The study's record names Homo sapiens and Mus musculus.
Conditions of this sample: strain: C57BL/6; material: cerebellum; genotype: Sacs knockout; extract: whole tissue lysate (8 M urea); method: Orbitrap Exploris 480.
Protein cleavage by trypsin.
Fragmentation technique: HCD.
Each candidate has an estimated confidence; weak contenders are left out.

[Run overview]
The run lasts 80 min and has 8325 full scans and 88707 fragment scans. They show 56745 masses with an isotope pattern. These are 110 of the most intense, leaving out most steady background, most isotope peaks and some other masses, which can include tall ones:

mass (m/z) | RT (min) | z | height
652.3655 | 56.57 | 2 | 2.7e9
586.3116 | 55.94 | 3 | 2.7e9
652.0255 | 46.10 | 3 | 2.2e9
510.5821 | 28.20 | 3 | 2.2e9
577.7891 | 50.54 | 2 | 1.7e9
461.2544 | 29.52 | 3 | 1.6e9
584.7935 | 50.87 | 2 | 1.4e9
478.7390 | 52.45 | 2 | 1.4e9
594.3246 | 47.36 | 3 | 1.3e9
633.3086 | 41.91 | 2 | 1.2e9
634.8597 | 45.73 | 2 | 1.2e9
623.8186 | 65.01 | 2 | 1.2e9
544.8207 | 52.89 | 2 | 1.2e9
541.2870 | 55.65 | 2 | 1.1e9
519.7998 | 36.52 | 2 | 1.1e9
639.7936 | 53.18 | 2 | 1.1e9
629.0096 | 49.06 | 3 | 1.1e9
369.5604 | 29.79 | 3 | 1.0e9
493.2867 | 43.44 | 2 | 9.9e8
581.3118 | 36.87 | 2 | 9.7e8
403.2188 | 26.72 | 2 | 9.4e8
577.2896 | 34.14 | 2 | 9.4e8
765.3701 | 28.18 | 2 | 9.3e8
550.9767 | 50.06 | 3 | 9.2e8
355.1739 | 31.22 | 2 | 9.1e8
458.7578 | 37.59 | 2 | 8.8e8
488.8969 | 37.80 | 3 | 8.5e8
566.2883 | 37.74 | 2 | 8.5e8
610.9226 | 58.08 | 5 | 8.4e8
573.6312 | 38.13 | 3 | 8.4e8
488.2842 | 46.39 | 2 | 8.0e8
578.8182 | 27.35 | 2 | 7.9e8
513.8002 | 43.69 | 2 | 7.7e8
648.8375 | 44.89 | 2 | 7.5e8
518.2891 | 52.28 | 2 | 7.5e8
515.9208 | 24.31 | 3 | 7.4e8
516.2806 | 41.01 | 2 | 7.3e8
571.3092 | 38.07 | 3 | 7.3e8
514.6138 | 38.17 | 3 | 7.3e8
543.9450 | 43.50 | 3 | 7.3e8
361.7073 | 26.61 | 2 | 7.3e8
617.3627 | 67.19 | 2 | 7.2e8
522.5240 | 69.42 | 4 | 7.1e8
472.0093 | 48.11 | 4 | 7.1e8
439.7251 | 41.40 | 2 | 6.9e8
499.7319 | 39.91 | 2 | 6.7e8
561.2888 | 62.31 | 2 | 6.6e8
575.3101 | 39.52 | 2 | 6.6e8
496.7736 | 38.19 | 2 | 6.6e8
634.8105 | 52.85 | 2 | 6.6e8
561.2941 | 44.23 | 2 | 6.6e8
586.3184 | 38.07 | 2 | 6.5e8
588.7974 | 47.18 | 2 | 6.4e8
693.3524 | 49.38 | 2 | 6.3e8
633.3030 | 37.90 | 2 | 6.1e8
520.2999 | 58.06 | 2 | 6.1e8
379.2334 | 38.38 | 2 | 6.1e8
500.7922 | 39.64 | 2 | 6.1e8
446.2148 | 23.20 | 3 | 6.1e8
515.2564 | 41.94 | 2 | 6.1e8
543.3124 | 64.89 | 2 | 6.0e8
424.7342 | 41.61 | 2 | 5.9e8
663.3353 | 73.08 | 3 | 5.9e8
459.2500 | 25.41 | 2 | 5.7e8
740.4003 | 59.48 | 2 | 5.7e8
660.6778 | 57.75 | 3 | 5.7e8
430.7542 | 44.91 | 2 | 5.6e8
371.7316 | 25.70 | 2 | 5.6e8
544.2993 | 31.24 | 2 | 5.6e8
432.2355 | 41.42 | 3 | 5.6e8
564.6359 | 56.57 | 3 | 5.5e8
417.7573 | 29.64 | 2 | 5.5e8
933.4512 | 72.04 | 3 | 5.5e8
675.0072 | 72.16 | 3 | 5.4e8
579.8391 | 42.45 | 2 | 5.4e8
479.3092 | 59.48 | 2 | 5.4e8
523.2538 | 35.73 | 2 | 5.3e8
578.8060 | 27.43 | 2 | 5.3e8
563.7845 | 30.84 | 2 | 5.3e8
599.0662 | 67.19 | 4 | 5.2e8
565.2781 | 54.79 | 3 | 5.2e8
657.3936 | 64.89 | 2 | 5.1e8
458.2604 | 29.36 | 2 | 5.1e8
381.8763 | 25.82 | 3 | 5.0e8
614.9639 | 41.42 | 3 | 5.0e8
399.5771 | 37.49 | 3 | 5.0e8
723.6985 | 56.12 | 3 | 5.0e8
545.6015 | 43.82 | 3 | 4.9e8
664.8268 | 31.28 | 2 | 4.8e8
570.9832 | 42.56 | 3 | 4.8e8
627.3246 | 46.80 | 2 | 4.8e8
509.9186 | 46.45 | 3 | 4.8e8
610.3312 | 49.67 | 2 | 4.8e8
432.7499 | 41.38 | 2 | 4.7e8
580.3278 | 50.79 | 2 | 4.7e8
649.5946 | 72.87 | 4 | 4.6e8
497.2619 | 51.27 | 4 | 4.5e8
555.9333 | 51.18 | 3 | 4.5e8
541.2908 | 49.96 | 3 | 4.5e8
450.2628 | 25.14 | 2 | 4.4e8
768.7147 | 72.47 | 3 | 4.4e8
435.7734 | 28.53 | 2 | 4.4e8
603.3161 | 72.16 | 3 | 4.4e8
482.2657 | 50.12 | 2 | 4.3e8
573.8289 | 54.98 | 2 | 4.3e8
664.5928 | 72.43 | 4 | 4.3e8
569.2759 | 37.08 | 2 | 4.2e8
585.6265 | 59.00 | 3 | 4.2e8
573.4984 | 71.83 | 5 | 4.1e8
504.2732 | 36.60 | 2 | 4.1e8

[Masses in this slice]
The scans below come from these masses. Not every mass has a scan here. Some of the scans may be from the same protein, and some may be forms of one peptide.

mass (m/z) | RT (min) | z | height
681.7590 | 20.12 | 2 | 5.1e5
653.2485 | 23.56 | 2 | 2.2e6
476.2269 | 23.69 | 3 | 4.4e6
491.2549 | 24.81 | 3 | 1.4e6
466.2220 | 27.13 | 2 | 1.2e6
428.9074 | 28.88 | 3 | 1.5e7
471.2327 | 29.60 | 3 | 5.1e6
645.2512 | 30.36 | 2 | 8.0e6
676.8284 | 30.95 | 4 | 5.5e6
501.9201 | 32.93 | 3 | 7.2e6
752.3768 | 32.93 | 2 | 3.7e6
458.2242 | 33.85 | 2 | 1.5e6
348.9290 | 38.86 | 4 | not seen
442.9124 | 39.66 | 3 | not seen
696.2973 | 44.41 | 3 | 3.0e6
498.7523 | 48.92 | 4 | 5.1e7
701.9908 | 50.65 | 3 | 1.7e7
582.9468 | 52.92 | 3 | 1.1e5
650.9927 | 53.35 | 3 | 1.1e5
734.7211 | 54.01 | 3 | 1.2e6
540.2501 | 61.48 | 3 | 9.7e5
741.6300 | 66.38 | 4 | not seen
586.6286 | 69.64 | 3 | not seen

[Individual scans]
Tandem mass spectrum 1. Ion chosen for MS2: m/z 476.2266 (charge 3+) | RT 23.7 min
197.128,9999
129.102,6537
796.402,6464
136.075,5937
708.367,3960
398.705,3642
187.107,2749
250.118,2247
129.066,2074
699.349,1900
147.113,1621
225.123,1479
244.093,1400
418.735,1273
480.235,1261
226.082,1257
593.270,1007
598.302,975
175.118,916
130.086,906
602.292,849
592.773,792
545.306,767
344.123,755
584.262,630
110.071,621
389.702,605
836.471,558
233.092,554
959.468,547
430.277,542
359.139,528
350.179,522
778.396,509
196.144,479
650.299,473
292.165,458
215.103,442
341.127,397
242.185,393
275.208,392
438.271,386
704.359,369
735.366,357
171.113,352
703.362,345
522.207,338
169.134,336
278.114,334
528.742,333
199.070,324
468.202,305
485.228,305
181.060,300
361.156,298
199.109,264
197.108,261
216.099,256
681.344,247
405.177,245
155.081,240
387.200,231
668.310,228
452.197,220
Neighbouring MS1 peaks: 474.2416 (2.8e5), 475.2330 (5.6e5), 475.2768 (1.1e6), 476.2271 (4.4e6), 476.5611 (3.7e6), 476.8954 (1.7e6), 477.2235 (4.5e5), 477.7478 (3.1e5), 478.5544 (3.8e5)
Assigned peaks: y1 +K 147.113, y2 +K 275.208, y3 +Y 438.271, y4 +C(+57.02) 598.302, y5 +T 699.349, y5++ 350.179, y6 +P 796.402, y6++ 398.705, y7 +Y 959.468, y7++ 480.235, y9++ +E(-18.01)N 592.773, y1-H2O 129.102, y1-NH3 130.086, y5-H2O 681.344, y6-H2O 778.396, y6-H2O++ 389.702, y8-NH3++ 528.742, y9-NH3++ 584.262, b2-H2O 225.123, internal-PTC(+57.02)-H2O 341.127, internal-PTC(+57.02) 359.139, internal-C(+57.02)YK 452.197, internal-PTC(+57.02)YK 650.299, immonium Y 136.075, y9++ 13C 593.270
Top candidate: EIE(-18.01)NYPTC(+57.02)YKK
Reliability: strong

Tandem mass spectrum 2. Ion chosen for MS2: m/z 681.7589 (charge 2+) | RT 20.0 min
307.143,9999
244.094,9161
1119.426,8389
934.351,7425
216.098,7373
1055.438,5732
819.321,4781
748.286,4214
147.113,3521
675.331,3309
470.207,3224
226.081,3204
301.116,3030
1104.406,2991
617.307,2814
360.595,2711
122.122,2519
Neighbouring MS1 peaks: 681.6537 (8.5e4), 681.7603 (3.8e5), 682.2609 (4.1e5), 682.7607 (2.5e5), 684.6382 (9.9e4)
Assigned peaks: y1 +K 147.113, y2 +C(+57.02) 307.143, y3 +Y 470.207, y5 +MM(+15.99) 748.286, y6 +A 819.321, y7 +D 934.351, y9 +GQ 1119.426, b2 +NE 244.094, b3 +G 301.116, b2-H2O 226.081, a2 216.098
Top candidate: NEGQDAMM(+15.99)YC(+57.02)K
Reliability: moderate
Other possibilities: NEGQDAM(+15.99)MYC(+57.02)K (very weak)
Positional isomers that this scan does not fully resolve.

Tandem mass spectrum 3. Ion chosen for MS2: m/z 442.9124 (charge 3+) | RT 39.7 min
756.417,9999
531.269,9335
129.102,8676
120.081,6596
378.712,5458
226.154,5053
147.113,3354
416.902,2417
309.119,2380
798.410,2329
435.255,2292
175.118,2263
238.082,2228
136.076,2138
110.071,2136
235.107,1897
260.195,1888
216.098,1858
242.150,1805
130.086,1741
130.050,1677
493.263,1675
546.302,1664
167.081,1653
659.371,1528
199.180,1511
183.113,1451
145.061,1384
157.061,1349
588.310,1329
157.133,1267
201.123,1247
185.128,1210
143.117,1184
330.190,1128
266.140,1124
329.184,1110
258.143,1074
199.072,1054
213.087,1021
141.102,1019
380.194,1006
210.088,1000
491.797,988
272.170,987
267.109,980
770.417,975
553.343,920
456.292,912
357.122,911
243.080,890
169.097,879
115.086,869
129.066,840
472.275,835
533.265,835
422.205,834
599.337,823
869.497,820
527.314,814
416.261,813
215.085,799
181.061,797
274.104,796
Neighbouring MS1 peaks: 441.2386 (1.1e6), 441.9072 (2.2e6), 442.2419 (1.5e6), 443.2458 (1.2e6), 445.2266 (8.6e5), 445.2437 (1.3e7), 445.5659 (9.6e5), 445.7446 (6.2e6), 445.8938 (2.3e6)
Assigned peaks: y1 +R 175.118, y4 +PQM 531.269, y4++ 266.140, y5 +K 659.371, y5++ 330.190, y6 +P 756.417, y6++ 378.712, y7 +L 869.497, y7++ 435.255, y8++ +L 491.797, y9++ +A 527.314, y11++ +SG 599.337, b1 +(+42.01)-S 130.050, b3 +SG 274.104, b2-H2O 199.072, internal-SGA 216.098, internal-GAL 242.150, internal-SGAL 329.184
Top candidate: (+42.01)-SSGALLPKPQMR
Reliability: very strong

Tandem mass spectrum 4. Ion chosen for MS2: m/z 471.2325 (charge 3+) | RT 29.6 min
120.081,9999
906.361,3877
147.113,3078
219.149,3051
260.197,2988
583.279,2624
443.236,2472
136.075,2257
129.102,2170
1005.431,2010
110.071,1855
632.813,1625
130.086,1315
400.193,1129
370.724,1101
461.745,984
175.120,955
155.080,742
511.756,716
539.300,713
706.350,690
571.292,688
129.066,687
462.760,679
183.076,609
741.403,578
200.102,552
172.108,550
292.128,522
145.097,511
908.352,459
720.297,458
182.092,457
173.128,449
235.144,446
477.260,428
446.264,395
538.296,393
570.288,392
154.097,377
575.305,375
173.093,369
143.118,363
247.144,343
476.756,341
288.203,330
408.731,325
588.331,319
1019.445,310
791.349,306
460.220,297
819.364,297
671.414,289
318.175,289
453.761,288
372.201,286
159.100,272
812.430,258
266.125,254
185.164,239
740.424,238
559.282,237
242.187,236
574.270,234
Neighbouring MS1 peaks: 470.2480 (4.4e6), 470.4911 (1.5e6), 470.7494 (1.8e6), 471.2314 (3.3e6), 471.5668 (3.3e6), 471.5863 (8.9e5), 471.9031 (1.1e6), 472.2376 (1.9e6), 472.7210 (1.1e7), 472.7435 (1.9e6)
Assigned peaks: y1 +K 147.113, y2 +I 260.197, y4 +AD 446.264, y5 +E 575.305, y10++ 583.279, y11++ +V 632.813, b2 +FV 247.144, b6 706.350, y1-H2O 129.102, y1-NH3 130.086, y2-H2O 242.187, y10-H2O++ 574.270, a2 219.149, immonium F 120.081
Top candidate: FVSRSEMEADIK
Reliability: very strong

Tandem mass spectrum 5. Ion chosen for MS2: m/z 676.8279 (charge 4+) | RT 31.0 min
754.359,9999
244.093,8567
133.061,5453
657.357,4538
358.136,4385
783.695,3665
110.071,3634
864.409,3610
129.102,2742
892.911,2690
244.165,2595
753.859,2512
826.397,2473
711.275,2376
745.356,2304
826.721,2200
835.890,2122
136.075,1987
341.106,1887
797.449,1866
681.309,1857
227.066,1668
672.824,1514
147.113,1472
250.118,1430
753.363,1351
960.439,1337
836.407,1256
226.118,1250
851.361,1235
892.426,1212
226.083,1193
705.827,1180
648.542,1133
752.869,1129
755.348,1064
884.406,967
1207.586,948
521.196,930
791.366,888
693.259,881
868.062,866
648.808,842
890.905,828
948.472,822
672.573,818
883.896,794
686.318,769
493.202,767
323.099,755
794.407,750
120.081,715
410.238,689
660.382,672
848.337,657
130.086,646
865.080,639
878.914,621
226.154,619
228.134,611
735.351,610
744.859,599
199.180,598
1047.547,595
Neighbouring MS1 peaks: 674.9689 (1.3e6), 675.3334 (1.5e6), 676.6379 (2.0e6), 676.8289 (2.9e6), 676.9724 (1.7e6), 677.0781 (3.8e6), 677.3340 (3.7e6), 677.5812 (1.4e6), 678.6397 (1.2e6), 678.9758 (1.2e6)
Assigned peaks: y1 +K 147.113, y2 +P 244.165, y9 1047.547, y10 +C(+57.02) 1207.586, y11++ +H 672.824, y12++ +Y 754.359, y15++ +SGE 890.905, y20+++ 783.695, y21+++ +K 826.397, y22+++ +N 864.409, b2 +IN 228.134, b15++ 878.914, b16++ +Y 960.439, b17+++ +H 686.318, b18+++ +F 735.351, y1-H2O 129.102, y1-NH3 130.086, y2-H2O 226.154, y12-H2O++ 745.356, p-NH3++++ 672.573, immonium H 110.071, immonium F 120.081, immonium Y 136.075
Top candidate: INKPRAEDSGEYHC(+57.02)VYHFVSAPK
Reliability: very strong

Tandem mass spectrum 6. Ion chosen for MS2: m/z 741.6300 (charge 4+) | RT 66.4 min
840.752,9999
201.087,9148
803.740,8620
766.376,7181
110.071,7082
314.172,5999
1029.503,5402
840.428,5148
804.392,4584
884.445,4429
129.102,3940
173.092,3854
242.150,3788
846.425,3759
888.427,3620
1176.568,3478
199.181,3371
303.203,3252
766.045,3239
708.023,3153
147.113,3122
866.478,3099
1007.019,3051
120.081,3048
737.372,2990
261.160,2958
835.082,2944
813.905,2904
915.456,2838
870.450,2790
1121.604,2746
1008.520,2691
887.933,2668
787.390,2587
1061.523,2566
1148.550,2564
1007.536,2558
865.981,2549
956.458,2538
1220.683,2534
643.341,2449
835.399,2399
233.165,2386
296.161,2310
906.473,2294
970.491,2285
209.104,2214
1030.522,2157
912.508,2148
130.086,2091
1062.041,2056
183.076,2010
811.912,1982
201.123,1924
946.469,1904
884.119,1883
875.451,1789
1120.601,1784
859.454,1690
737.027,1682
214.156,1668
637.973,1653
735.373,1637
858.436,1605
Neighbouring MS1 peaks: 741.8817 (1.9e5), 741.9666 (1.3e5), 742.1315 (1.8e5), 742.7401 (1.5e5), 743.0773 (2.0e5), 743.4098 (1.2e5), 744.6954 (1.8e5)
Assigned peaks: y1 +K 147.113, y3 +GV 303.203, y6 +PQD 643.341, y8 +GS 787.390, y9 +A 858.436, y10 +G 915.456, y11 +N 1029.503, y12 +F 1176.568, y17++ 887.933, y18++ +H 956.458, y18+++ 637.973, y20++ +PL 1061.523, y20+++ 708.023, y21+++ +S 737.027, y22++ +S 1148.550, y22+++ 766.045, y23+++ +L 803.740, y24+++ +Q 846.425, y25+++ +L 884.119, b2 +EA 201.087, b3 +L 314.172, y1-H2O 129.102, y1-NH3 130.086, y9-H2O 840.428, b2-H2O 183.076, b3-H2O 296.161, a2 173.092, p-NH3++++ 737.372, internal-LS 201.123, internal-LQ-CO 214.156, internal-LQ 242.150, immonium H 110.071, immonium F 120.081, y22+++ 13C 766.376, y17++ 13C 888.427
Top candidate: EALLQLSSPLHFVNTHFNGAGSPQDGVK
Reliability: very strong

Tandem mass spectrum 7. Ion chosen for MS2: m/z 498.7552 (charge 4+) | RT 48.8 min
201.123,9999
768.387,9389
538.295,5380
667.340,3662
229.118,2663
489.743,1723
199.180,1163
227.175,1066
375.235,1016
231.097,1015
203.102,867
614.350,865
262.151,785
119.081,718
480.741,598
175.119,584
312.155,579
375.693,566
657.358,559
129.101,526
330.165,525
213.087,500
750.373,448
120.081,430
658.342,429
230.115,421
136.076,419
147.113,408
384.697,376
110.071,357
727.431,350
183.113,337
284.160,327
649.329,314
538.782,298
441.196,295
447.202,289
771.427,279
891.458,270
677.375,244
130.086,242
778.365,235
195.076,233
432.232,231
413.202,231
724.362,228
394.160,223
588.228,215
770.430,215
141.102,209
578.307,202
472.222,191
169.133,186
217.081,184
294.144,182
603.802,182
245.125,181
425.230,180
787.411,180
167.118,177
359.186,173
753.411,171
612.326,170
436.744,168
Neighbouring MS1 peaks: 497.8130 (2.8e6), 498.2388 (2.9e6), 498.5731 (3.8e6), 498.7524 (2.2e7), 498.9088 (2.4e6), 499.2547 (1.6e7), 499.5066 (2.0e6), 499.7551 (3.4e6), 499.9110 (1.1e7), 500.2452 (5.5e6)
Assigned peaks: y1 +R 175.119, y2 +S 262.151, y4 +IY 538.295, y15++ 768.387, b2 +LL 227.175, y2-NH3 245.125, y12-NH3++ 667.340, a2 199.180, internal-LD-CO 201.123, internal-LD 229.118, immonium Y 136.076
Top candidate: LLDDGAGADVIKNDGIYSR
Reliability: strong

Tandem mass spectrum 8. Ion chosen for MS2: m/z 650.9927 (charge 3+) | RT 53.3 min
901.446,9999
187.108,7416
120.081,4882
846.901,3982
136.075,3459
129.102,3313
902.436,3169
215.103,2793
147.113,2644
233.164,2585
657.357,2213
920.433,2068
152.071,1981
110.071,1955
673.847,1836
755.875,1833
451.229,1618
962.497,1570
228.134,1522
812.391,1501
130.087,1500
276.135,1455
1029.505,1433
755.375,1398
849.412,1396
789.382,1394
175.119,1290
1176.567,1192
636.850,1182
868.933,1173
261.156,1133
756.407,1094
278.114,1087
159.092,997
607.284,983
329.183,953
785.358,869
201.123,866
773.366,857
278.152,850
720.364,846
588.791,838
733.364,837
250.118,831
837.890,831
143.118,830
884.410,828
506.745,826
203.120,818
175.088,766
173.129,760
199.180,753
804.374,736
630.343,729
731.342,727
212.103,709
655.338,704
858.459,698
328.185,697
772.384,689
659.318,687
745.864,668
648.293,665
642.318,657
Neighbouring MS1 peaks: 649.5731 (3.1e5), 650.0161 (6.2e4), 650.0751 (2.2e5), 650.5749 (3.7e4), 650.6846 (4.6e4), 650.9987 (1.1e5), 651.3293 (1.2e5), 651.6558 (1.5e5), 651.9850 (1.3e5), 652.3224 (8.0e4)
Assigned peaks: y1 +K 147.113, y7 733.364, y9 +PA 901.446, y9++ 451.229, y10 +Q 1029.505, y11 +F 1176.567, y11++ 588.791, y13++ +GL 673.847, y14++ +Y 755.375, y15++ +N 812.391, y16++ +L 868.933, b2 +DV 215.103, b3 +L 328.185, y1-H2O 129.102, y1-NH3 130.087, y9-NH3 884.410, y10-NH3++ 506.745, a2 187.108, internal-LN 228.134, internal-NY-CO 250.118, internal-FQ 276.135, internal-NY 278.114, immonium F 120.081, immonium Y 136.075, y14++ 13C 755.875
Top candidate: DVLNYGLFQPASNGRDGK
Reliability: very strong

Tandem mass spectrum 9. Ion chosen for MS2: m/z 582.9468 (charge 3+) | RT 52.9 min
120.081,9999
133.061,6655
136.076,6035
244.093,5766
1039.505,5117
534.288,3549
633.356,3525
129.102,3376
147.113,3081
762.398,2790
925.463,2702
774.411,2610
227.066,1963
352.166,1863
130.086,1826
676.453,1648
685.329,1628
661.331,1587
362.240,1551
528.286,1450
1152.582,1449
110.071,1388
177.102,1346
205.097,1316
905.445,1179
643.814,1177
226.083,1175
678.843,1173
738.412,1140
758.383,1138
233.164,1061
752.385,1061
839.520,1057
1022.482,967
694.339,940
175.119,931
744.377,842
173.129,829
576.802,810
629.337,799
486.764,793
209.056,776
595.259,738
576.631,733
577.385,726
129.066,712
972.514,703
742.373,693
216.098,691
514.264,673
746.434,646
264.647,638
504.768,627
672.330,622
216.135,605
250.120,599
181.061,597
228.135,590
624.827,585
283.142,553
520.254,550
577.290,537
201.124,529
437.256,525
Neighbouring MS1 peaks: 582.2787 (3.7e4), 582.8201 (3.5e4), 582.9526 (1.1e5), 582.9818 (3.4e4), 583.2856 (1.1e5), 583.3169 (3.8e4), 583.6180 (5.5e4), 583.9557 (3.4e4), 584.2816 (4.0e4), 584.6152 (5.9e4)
Assigned peaks: y1 +K 147.113, y3 +SK 362.240, y5 +GD 534.288, y6 +V 633.356, y7 +E 762.398, y8 +Y 925.463, y9 +N 1039.505, y9++ 520.254, y10 +I 1152.582, y10++ 576.802, y12++ +GF 678.843, y13++ +F 752.385, b2 +DQ 244.093, y1-H2O 129.102, y1-NH3 130.086, y9-NH3 1022.482, b2-H2O 226.083, b2-NH3 227.066, a2 216.098, internal-FG-CO 177.102, internal-FG 205.097, internal-SK 216.135, internal-IN 228.135, internal-FGF 352.166, immonium F 120.081, immonium Y 136.076
Top candidate: DQFGFINYEVGDSKK
Reliability: very strong

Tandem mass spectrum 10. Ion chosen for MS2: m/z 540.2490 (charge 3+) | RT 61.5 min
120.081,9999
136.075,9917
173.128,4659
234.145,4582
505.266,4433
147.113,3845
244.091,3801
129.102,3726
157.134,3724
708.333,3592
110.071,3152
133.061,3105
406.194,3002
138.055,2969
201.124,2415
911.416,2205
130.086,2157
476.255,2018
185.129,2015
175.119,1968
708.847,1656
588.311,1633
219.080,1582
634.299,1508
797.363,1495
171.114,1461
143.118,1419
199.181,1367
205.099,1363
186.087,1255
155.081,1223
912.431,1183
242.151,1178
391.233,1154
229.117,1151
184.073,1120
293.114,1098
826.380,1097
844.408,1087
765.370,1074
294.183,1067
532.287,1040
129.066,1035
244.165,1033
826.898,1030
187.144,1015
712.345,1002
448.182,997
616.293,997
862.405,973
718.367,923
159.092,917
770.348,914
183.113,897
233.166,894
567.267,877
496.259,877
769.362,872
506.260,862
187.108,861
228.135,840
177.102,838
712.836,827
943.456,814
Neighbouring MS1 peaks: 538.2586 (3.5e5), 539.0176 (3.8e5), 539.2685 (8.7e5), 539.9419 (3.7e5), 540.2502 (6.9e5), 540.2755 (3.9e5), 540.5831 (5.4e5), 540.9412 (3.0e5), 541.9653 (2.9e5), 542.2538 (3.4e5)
Compared with scan 9, this peptide measures about 128.09 Da lighter. The peaks in common include that scan's b2 and y1. Shifted by that mass: scan 9's y3 to 234.145 (y2 here), y5 to 406.194 (y4 here), y6 to 505.266 (y5 here), y7 to 634.299 (y6 here), y8 to 797.363 (y7 here).
Assigned peaks: y1 +K 147.113, y2 +S 234.145, y4 +GD 406.194, y5 +V 505.266, y6 +E 634.299, y7 +Y 797.363, y8 +N 911.416, b2 +DQ 244.091, b4 +FG 448.182, b6 +FI 708.333, y1-H2O 129.102, y1-NH3 130.086, y6-H2O 616.293, internal-FG-CO 177.102, internal-EV-CO 201.124, internal-FG 205.099, internal-IN 228.135, internal-EV 229.117, internal-YE 293.114, immonium F 120.081, immonium Y 136.075
Top candidate: DQFGFINYEVGDSK
Reliability: very strong

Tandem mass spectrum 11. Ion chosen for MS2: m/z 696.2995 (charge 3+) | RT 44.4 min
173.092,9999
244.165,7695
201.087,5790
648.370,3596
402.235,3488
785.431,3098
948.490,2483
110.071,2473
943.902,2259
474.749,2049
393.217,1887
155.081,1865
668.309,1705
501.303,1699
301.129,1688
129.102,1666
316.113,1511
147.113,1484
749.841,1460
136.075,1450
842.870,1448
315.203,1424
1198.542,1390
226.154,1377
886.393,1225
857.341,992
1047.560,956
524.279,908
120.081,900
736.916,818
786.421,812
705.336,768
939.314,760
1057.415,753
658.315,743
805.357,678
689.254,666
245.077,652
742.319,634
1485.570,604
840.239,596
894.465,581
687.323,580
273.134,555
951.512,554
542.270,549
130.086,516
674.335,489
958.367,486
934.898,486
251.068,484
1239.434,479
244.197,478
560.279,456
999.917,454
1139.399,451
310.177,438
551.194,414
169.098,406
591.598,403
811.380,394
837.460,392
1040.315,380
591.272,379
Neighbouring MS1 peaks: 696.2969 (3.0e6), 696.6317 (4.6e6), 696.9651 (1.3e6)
Compared with scan 5, the neutral mass is about 617.41 Da lighter. Shared peaks include that scan's y1, y2 and y9.
Assigned peaks: y1 +K 147.113, y2 +P 244.165, y3 +A 315.203, y4 +S 402.235, y5 +V 501.303, y6 +F 648.370, y7 +H 785.431, y7++ 393.217, y8 +Y 948.490, y8++ 474.749, y9 +V 1047.560, y9++ 524.279, y10 +C(+47.98) 1198.542, y11++ +H 668.309, y12++ +Y 749.841, y14++ +GE 842.870, y15++ +S 886.393, y16++ +D 943.902, b2 +AE 201.087, b3 +D 316.113, b9 1040.315, b10 +V 1139.399, y1-H2O 129.102, y1-NH3 130.086, y2-H2O 226.154, y10-NH3++ 591.272, y13-H2O++ 805.357, y16-H2O++ 934.898, y17-NH3++ 999.917, a2 173.092, internal-AP 169.098, internal-ED 245.077, internal-C(+47.98)V 251.068, internal-YH-CO 273.134, internal-YH 301.129, internal-YHC(+47.98)V 551.194, immonium H 110.071, immonium F 120.081, immonium Y 136.075
Top candidate: AEDSGEYHC(+47.98)VYHFVSAPK
Reliability: strong

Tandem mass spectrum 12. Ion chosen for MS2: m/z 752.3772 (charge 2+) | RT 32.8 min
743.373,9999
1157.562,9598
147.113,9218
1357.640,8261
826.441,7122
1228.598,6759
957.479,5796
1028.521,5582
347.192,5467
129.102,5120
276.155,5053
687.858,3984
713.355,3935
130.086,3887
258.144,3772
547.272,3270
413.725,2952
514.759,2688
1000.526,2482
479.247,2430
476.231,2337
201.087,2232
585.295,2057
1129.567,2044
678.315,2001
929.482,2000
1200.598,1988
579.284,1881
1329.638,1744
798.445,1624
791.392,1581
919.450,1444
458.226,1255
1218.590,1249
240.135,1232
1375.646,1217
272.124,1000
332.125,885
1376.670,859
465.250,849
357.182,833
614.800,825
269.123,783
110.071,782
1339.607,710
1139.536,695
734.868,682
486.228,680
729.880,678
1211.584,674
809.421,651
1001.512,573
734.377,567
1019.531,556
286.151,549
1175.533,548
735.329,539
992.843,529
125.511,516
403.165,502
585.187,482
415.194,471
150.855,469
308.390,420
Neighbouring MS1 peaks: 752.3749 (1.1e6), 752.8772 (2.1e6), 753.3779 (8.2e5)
Assigned peaks: y1 +K 147.113, y2 +E 276.155, y3 +A 347.192, y4 +E 476.231, y5 +A 547.272, y6 +M 678.315, y7 +L 791.392, y8 +Q 919.450, y11 +EAV 1218.590, y12++ +R 687.858, b2 +ER 286.151, b3 +E 415.194, b4 +A 486.228, b5 +V 585.295, b6 +Q 713.355, b6++ 357.182, b7 +L 826.441, b7++ 413.725, b8 +M 957.479, b8++ 479.247, b9 +A 1028.521, b9++ 514.759, b10 +E 1157.562, b10++ 579.284, b11 +A 1228.598, b11++ 614.800, b12 +E 1357.640, y1-H2O 129.102, y1-NH3 130.086, y2-H2O 258.144, y4-H2O 458.226, y9-H2O 1000.526, y9-NH3 1001.512, y11-H2O 1200.598, b2-NH3 269.123, b7-NH3 809.421, b10-H2O 1139.536, b11-NH3 1211.584, a7 798.445, a8 929.482, a10 1129.567, a12 1329.638, p-H2O++ 743.373, internal-EA 201.087, internal-AEA 272.124, internal-MAE 332.125, internal-MAEA 403.165
Top candidate: EREAVQLMAEAEK
Reliability: very strong

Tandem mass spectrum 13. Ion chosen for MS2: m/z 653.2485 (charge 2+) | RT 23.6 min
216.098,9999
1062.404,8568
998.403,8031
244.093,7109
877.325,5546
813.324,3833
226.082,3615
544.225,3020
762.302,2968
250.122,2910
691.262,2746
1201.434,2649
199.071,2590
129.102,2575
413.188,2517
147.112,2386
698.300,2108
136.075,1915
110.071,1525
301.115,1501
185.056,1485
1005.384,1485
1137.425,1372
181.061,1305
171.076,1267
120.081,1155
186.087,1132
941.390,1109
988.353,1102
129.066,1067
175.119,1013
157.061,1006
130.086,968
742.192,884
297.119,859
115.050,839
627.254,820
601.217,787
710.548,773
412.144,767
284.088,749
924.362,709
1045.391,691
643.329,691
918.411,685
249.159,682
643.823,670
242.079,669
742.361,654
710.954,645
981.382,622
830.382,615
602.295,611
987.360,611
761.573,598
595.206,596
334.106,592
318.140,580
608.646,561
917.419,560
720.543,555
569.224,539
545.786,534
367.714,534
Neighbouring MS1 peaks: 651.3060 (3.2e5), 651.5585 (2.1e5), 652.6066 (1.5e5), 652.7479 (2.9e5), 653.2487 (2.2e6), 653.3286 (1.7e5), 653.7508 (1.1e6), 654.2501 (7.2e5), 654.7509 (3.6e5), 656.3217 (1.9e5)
Assigned peaks: y1 +K 147.112, y2 +C 250.122, y3 +Y 413.188, y4 +M 544.225, y5 +M(+15.99) 691.262, y6 +A 762.302, y7 +D 877.325, y8 +Q 1005.384, y9 +G 1062.404, b2 +NE 244.093, b3 +G 301.115, y1-H2O 129.102, y1-NH3 130.086, y6-CH4SO 698.300, y7-CH4SO 813.324, y8-CH4SO 941.390, y8-NH3 988.353, y9-CH4SO 998.403, b2-H2O 226.082, b3-NH3 284.088, b4-NH3 412.144, a2 216.098, internal-GQ 186.087, internal-DAM(+15.99) 334.106, immonium Y 136.075
Top candidate: NEGQDAM(+15.99)MYCK
Reliability: strong

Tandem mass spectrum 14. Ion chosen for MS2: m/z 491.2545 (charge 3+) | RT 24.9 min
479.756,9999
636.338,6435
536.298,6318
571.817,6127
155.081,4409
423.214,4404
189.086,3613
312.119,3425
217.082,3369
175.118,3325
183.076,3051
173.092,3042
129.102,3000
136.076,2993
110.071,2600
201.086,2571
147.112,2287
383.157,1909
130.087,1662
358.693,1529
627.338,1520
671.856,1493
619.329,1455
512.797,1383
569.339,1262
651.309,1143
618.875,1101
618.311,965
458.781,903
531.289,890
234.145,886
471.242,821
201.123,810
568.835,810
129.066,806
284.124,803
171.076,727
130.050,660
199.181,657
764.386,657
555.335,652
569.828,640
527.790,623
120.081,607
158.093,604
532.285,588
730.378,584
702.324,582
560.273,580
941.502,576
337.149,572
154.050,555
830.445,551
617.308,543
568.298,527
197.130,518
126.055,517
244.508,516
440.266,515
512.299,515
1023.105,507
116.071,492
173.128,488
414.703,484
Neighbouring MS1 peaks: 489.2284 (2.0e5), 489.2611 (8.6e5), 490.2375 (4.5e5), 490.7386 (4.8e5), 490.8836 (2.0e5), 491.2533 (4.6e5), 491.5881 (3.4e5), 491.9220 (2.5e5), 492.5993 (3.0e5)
Assigned peaks: y1 +R 175.118, y5 560.273, y6++ +R 358.693, y7++ +E 423.214, y8++ +I 479.756, y9++ +L 536.298, y10++ +A 571.817, y11++ +E 636.338, y12++ +A 671.856, b2 +EA 201.086, b6 627.338, y1-NH3 158.093, y7-NH3++ 414.703, y8-NH3++ 471.242, y9-NH3++ 527.790, b2-H2O 183.076, b3-H2O 312.119, b4-H2O 383.157, a2 173.092
Top candidate: EAEALIERGQAER
Reliability: very strong

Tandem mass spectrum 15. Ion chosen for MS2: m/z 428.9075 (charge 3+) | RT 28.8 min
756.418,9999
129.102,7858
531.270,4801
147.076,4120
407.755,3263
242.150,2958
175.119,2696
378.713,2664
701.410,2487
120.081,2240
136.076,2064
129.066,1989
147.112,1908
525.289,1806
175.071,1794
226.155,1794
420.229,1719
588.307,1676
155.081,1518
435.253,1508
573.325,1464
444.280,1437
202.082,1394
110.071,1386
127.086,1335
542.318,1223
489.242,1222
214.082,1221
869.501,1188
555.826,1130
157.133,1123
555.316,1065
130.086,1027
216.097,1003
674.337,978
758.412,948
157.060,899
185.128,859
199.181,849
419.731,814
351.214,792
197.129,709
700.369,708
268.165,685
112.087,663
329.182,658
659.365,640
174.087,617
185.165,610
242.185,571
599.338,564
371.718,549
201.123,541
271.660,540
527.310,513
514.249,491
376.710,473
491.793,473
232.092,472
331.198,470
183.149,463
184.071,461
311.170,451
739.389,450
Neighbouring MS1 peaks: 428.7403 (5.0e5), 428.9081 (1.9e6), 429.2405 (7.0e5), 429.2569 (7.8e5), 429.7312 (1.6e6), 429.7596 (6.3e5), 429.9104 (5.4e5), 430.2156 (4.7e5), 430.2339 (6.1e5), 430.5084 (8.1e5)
Relative to scan 3, the neutral mass is about 42.01 Da lighter. Shared peaks include scan 3's y5, y6, y6++, y7, y7++, y8++, y9++ and y11++. Shifted by that mass: scan 3's b3 to 232.092.
Assigned peaks: y1 +R 175.119, y4 +PQM 531.270, y5 +K 659.365, y6 +P 756.418, y6++ 378.713, y7 +L 869.501, y7++ 435.253, y8++ +L 491.793, y9++ +A 527.310, y10++ +G 555.826, y11++ +S 599.338, b2 +SS 175.071, b3 +G 232.092, y4-NH3 514.249, y6-NH3 739.389, b2-H2O 157.060, b3-H2O 214.082, a2 147.076, internal-SGA 216.097, internal-GAL 242.150, internal-SGAL 329.182, immonium R-NH3 112.087
Top candidate: SSGALLPKPQMR
Reliability: very strong

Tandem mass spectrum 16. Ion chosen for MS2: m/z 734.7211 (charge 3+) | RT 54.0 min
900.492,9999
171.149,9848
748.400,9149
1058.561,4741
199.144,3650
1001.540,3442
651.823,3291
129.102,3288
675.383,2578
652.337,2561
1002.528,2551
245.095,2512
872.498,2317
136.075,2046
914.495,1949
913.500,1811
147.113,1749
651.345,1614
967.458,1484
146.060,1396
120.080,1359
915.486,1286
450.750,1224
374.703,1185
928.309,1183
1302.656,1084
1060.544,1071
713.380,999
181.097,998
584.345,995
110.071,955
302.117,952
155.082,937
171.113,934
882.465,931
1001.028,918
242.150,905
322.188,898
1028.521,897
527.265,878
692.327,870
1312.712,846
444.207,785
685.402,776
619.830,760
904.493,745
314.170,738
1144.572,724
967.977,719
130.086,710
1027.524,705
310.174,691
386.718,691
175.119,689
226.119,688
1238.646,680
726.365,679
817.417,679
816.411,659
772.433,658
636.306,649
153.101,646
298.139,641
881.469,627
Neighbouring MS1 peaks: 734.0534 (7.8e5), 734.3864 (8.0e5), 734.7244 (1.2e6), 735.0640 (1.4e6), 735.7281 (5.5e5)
Assigned peaks: y1 +R 175.119, y2 +F 322.188, y3++ +E 226.119, y5 +SL 651.345, y6 +P 748.400, y6++ 374.703, y8 +GV 904.493, y9 +P 1001.540, y10 +G 1058.561, y12 +PM(+15.99) 1302.656, y12++ 651.823, b5 675.383, b6 +P 772.433, b6++ 386.718, b7 +Q 900.492, b7++ 450.750, b9 +PM(+15.99) 1144.572, y12-CH4SO 1238.646, y12-CH4SO++ 619.830, a7 872.498, p-CH4SO+++ 713.380, internal-GP 155.082, internal-PM(+15.99) 245.095, internal-PM(+15.99)G 302.117, immonium F 120.080, immonium Y 136.075
Top candidate: LLREYPQPM(+15.99)GPGVPSLEFR
Reliability: strong

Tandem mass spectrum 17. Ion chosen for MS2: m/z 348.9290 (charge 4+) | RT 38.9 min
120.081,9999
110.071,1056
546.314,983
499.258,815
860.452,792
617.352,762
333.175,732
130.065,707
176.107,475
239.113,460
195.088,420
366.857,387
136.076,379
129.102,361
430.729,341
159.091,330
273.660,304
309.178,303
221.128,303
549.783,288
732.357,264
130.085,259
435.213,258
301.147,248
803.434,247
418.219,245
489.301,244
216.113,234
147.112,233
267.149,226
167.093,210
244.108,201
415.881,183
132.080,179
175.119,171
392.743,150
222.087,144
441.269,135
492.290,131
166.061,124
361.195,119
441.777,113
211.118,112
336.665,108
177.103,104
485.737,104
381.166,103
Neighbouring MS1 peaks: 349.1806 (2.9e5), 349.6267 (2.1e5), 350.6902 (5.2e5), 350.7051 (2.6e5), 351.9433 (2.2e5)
Assigned peaks: y1 +K 147.112, y4 +GWR 546.314, y4++ 273.660, y5 +A 617.352, y5++ 309.178, y6 +W 803.434, y7 +G 860.452, y7++ 430.729, y8++ +H 499.258, y8+++ 333.175, y9++ +T 549.783, y9+++ 366.857, y10+++ +F 415.881, y1-H2O 129.102, y1-NH3 130.085, a2 267.149, internal-HG-CO 167.093, internal-HG 195.088, internal-TH-CO 211.118, internal-GW-CO 216.113, internal-TH 239.113, internal-GW 244.108, internal-HGW 381.166, immonium H 110.071, immonium F 120.081, immonium W 159.091
Top candidate: FFTHGWAGWRK
Reliability: very strong

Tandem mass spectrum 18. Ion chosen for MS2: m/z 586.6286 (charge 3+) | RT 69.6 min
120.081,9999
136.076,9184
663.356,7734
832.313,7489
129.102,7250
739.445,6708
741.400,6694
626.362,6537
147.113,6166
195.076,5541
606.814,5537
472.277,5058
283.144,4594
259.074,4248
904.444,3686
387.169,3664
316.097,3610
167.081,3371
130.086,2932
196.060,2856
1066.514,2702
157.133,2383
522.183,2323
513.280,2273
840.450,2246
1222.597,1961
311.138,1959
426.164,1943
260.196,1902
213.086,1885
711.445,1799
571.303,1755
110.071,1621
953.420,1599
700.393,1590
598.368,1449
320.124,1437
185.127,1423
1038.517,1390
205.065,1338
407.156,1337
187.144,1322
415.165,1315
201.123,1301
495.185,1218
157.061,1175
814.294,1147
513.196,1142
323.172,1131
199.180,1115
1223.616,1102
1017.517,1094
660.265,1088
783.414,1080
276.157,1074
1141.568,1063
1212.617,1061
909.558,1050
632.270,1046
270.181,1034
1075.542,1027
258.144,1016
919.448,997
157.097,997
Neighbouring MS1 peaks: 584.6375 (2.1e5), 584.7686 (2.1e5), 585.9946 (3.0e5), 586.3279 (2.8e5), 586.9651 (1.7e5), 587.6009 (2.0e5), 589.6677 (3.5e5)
Assigned peaks: y1 +K 147.113, y2 +I 260.196, y11 1212.617, y11++ 606.814, y12++ +I 663.356, y14++ +GV 741.400, y1-H2O 129.102, y1-NH3 130.086, b2-CH4SO 213.086, b2-H2O 259.074, b3-H2O 316.097, b4-H2O 415.165, internal-GVI 270.181, internal-DGF 320.124, immonium F 120.081
Top candidate: EM(+15.99)GVIAAMRDGFGFIK
Reliability: strong
Apparently also in the isolation window: GRDLAILLGM(+15.99)LDPVEK, charge 3, m/z 585.99; its peaks: y2 276.157, y4 472.277, b5 513.280, b6 626.362, b7 739.445, y8 904.444

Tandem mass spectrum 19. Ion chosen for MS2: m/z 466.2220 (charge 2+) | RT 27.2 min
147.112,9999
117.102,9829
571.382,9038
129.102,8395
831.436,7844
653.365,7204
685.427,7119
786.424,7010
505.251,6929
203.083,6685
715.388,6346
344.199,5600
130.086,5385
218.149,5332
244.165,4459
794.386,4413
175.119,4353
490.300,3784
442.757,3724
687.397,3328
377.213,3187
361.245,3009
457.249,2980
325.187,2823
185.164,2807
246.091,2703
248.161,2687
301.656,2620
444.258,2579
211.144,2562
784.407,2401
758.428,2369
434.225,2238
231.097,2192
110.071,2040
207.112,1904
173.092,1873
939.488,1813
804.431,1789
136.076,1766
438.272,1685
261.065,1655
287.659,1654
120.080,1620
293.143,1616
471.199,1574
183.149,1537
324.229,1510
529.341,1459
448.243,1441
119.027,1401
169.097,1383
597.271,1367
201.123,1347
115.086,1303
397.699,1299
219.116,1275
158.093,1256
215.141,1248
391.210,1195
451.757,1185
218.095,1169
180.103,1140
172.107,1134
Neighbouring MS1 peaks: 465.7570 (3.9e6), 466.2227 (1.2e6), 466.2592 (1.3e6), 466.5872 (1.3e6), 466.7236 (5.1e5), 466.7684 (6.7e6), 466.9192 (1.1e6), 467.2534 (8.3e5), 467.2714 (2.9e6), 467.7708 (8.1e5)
Assigned peaks: y1 +R 175.119, y3 +TT 377.213, y4 +L 490.300, y5 +Y 653.365, y6 +M 784.407, y1-NH3 158.093, p-CH4SO++ 434.225, immonium Y 136.076
Top candidate: M(+15.99)MYLTTR
Reliability: strong
Apparently also in the isolation window: SFRNPLAK, charge 2, m/z 466.77; its peaks: y1 147.112, y2 218.149, b3 391.210, b4 505.251, b6 715.388, b7 786.424

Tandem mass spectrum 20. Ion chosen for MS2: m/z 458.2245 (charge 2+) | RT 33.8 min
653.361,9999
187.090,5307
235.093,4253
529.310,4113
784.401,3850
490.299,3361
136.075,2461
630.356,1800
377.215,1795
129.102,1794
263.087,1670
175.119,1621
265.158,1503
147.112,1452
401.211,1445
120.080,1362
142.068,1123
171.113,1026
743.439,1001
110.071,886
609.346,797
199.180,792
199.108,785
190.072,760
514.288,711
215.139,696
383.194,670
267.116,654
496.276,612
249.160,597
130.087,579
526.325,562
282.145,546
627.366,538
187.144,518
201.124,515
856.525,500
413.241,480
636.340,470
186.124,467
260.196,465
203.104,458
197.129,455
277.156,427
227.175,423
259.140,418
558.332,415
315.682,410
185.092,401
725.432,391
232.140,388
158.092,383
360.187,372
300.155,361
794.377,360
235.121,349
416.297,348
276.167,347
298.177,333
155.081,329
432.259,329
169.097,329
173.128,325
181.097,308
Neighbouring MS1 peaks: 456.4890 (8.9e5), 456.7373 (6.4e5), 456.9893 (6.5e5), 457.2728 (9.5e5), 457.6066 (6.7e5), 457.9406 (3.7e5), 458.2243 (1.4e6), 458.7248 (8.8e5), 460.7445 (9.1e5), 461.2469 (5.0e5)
Against scan 19, this peptide measures about 16.00 Da lighter. Recurring here: scan 19's y1, y3, y4, y5 and y6.
Assigned peaks: y1 +R 175.119, y2 +T 276.167, y3 +T 377.215, y4 +L 490.299, y5 +Y 653.361, y6 +M 784.401, b2 +MM 263.087, y1-NH3 158.092, y2-NH3 259.140, y3-NH3 360.187, y5-NH3 636.340, a2 235.093, internal-TT-H2O 185.092, internal-LT-CO 187.144, internal-LT-H2O 197.129, internal-TT 203.104, internal-LT 215.139, internal-YL-CO 249.160, internal-YL 277.156, immonium Y 136.075
Top candidate: MMYLTTR
Reliability: very strong

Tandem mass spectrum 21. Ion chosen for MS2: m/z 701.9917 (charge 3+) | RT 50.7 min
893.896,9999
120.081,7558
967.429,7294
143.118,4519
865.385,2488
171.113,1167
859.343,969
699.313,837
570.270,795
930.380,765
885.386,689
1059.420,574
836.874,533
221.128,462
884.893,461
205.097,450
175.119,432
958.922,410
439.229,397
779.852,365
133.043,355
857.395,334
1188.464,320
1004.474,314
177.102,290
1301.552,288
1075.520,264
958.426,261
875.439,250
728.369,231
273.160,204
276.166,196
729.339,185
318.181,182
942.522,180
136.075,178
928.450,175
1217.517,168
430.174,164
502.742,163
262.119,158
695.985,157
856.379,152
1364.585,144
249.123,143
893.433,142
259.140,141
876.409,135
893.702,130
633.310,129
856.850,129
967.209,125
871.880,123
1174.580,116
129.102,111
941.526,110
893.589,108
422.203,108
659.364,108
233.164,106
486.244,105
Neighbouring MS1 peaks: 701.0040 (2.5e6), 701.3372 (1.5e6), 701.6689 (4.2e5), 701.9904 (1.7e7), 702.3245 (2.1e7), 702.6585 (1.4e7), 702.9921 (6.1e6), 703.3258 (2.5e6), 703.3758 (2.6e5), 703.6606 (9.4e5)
Assigned peaks: y1 +R 175.119, y2 +T 276.166, y3 +Y 439.229, y4 +M 570.270, y5 +E 699.313, y6 +C(+57.02) 859.343, y6++ 430.174, y7 +A 930.380, y8 +E 1059.420, y9 +E 1188.464, y10 +I 1301.552, y12++ +TR 779.852, y13++ +N 836.874, y14++ +G 865.385, y15++ +G 893.896, y16++ +F 967.429, b2 +GL 171.113, b3 +F 318.181, b11 1174.580, y2-NH3 259.140, y3-NH3 422.203, y14-H2O++ 856.379, y15-H2O++ 884.893, y15-NH3++ 885.386, y16-H2O++ 958.426, y16-NH3++ 958.922, a2 143.118, p-H2O+++ 695.985, internal-FG-CO 177.102, internal-FG 205.097, internal-FGG 262.119, immonium F 120.081, immonium C(cam) 133.043, immonium Y 136.075
Top candidate: GLFGGNTRIEEAC(+57.02)EMYTR
Reliability: very strong

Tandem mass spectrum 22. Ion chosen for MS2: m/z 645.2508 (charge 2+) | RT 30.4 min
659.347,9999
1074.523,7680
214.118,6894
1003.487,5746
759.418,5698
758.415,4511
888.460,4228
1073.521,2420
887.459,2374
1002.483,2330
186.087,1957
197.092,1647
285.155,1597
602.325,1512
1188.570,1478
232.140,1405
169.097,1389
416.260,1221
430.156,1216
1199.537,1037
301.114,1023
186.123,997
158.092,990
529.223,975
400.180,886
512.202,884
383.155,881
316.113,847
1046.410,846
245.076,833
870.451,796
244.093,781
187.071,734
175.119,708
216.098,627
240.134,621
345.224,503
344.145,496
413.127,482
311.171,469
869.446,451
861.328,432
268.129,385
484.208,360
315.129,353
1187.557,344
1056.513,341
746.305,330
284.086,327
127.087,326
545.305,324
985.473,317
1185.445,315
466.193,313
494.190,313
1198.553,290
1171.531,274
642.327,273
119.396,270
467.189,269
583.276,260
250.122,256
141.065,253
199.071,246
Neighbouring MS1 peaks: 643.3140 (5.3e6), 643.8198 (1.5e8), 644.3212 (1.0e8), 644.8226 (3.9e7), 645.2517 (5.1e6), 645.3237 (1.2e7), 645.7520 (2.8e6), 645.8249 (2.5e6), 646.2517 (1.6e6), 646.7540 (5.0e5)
Compared with scan 13, this peptide measures about 16.00 Da lighter. Recurring here: that scan's b2, b3 and y2. Moved by the same mass: scan 13's y6 to 746.305, y7 to 861.328, y9 to 1046.410.
Assigned peaks: y2 +CK 250.122, y6 746.305, y7 +D 861.328, y9 +GQ 1046.410, b2 +NE 244.093, b3 +G 301.114, b3-NH3 284.086, a2 216.098
Top candidate: NEGQDAMMYCK
Reliability: weak

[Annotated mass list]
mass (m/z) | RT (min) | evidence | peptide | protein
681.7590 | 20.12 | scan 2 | NEGQDAMM(+15.99)YC(+57.02)K (site uncertain) | Nptn
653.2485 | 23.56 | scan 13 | NEGQDAM(+15.99)MYCK | Nptn
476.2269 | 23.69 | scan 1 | EIE(-18.01)NYPTC(+57.02)YKK | Napg
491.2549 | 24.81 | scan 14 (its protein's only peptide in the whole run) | EAEALIERGQAER | Vps52 (rests on one peptide)
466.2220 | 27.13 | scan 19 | M(+15.99)MYLTTR | Pals2
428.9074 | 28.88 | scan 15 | SSGALLPKPQMR | Cox6c
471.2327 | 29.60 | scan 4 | FVSRSEMEADIK | Pals2
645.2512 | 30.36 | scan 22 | NEGQDAMMYCK (uncertain) | Nptn, if the peptide is right
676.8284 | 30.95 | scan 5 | INKPRAEDSGEYHC(+57.02)VYHFVSAPK | Nptn
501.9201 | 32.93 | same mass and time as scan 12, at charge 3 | EREAVQLMAEAEK | Napb
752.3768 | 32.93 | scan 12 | EREAVQLMAEAEK | Napb
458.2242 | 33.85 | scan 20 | MMYLTTR | Pals2
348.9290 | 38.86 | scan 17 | FFTHGWAGWRK | Akap12
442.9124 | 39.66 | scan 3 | (+42.01)-SSGALLPKPQMR | Cox6c
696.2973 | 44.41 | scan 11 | AEDSGEYHC(+47.98)VYHFVSAPK | Nptn
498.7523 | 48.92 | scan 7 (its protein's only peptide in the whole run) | LLDDGAGADVIKNDGIYSR | CLCA2 (rests on one peptide)
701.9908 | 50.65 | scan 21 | GLFGGNTRIEEAC(+57.02)EMYTR | Napb
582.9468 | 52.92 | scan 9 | DQFGFINYEVGDSKK | Csde1
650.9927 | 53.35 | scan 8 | DVLNYGLFQPASNGRDGK | Shank2
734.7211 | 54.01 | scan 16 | LLREYPQPM(+15.99)GPGVPSLEFR | Shank2
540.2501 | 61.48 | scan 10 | DQFGFINYEVGDSK | Csde1
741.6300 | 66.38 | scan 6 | EALLQLSSPLHFVNTHFNGAGSPQDGVK | Retreg2
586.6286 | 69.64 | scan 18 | EM(+15.99)GVIAAMRDGFGFIK | Csde1

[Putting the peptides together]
- Scans 2, 5, 11 and 13: 3 peptides of Neuroplastin (Nptn, P97300). These scans cover residues 204-226 and 249-259 of its 397 residues. Scan 22 may belong here too.
- Scans 4, 19 and 20: 2 peptides of Protein PALS2 (Pals2, Q9JLB0). These scans cover residues 322-328 and 402-413 of its 553 residues.
- Scans 8 and 16: 2 peptides of SH3 and multiple ankyrin repeat domains 2 (Shank2, D3Z5K8). These scans cover residues 97-114 and 121-139 of its 1841 residues.
- Scans 9, 10 and 18: 3 peptides of Cold shock domain-containing protein E1 (Csde1, Q91W50). These scans cover residues 349-364 and 683-697 of its 798 residues.
- Scans 12 and 21: 2 peptides of Beta-soluble NSF attachment protein (Napb, P28663). These scans cover residues 7-19 and 30-47 of its 298 residues.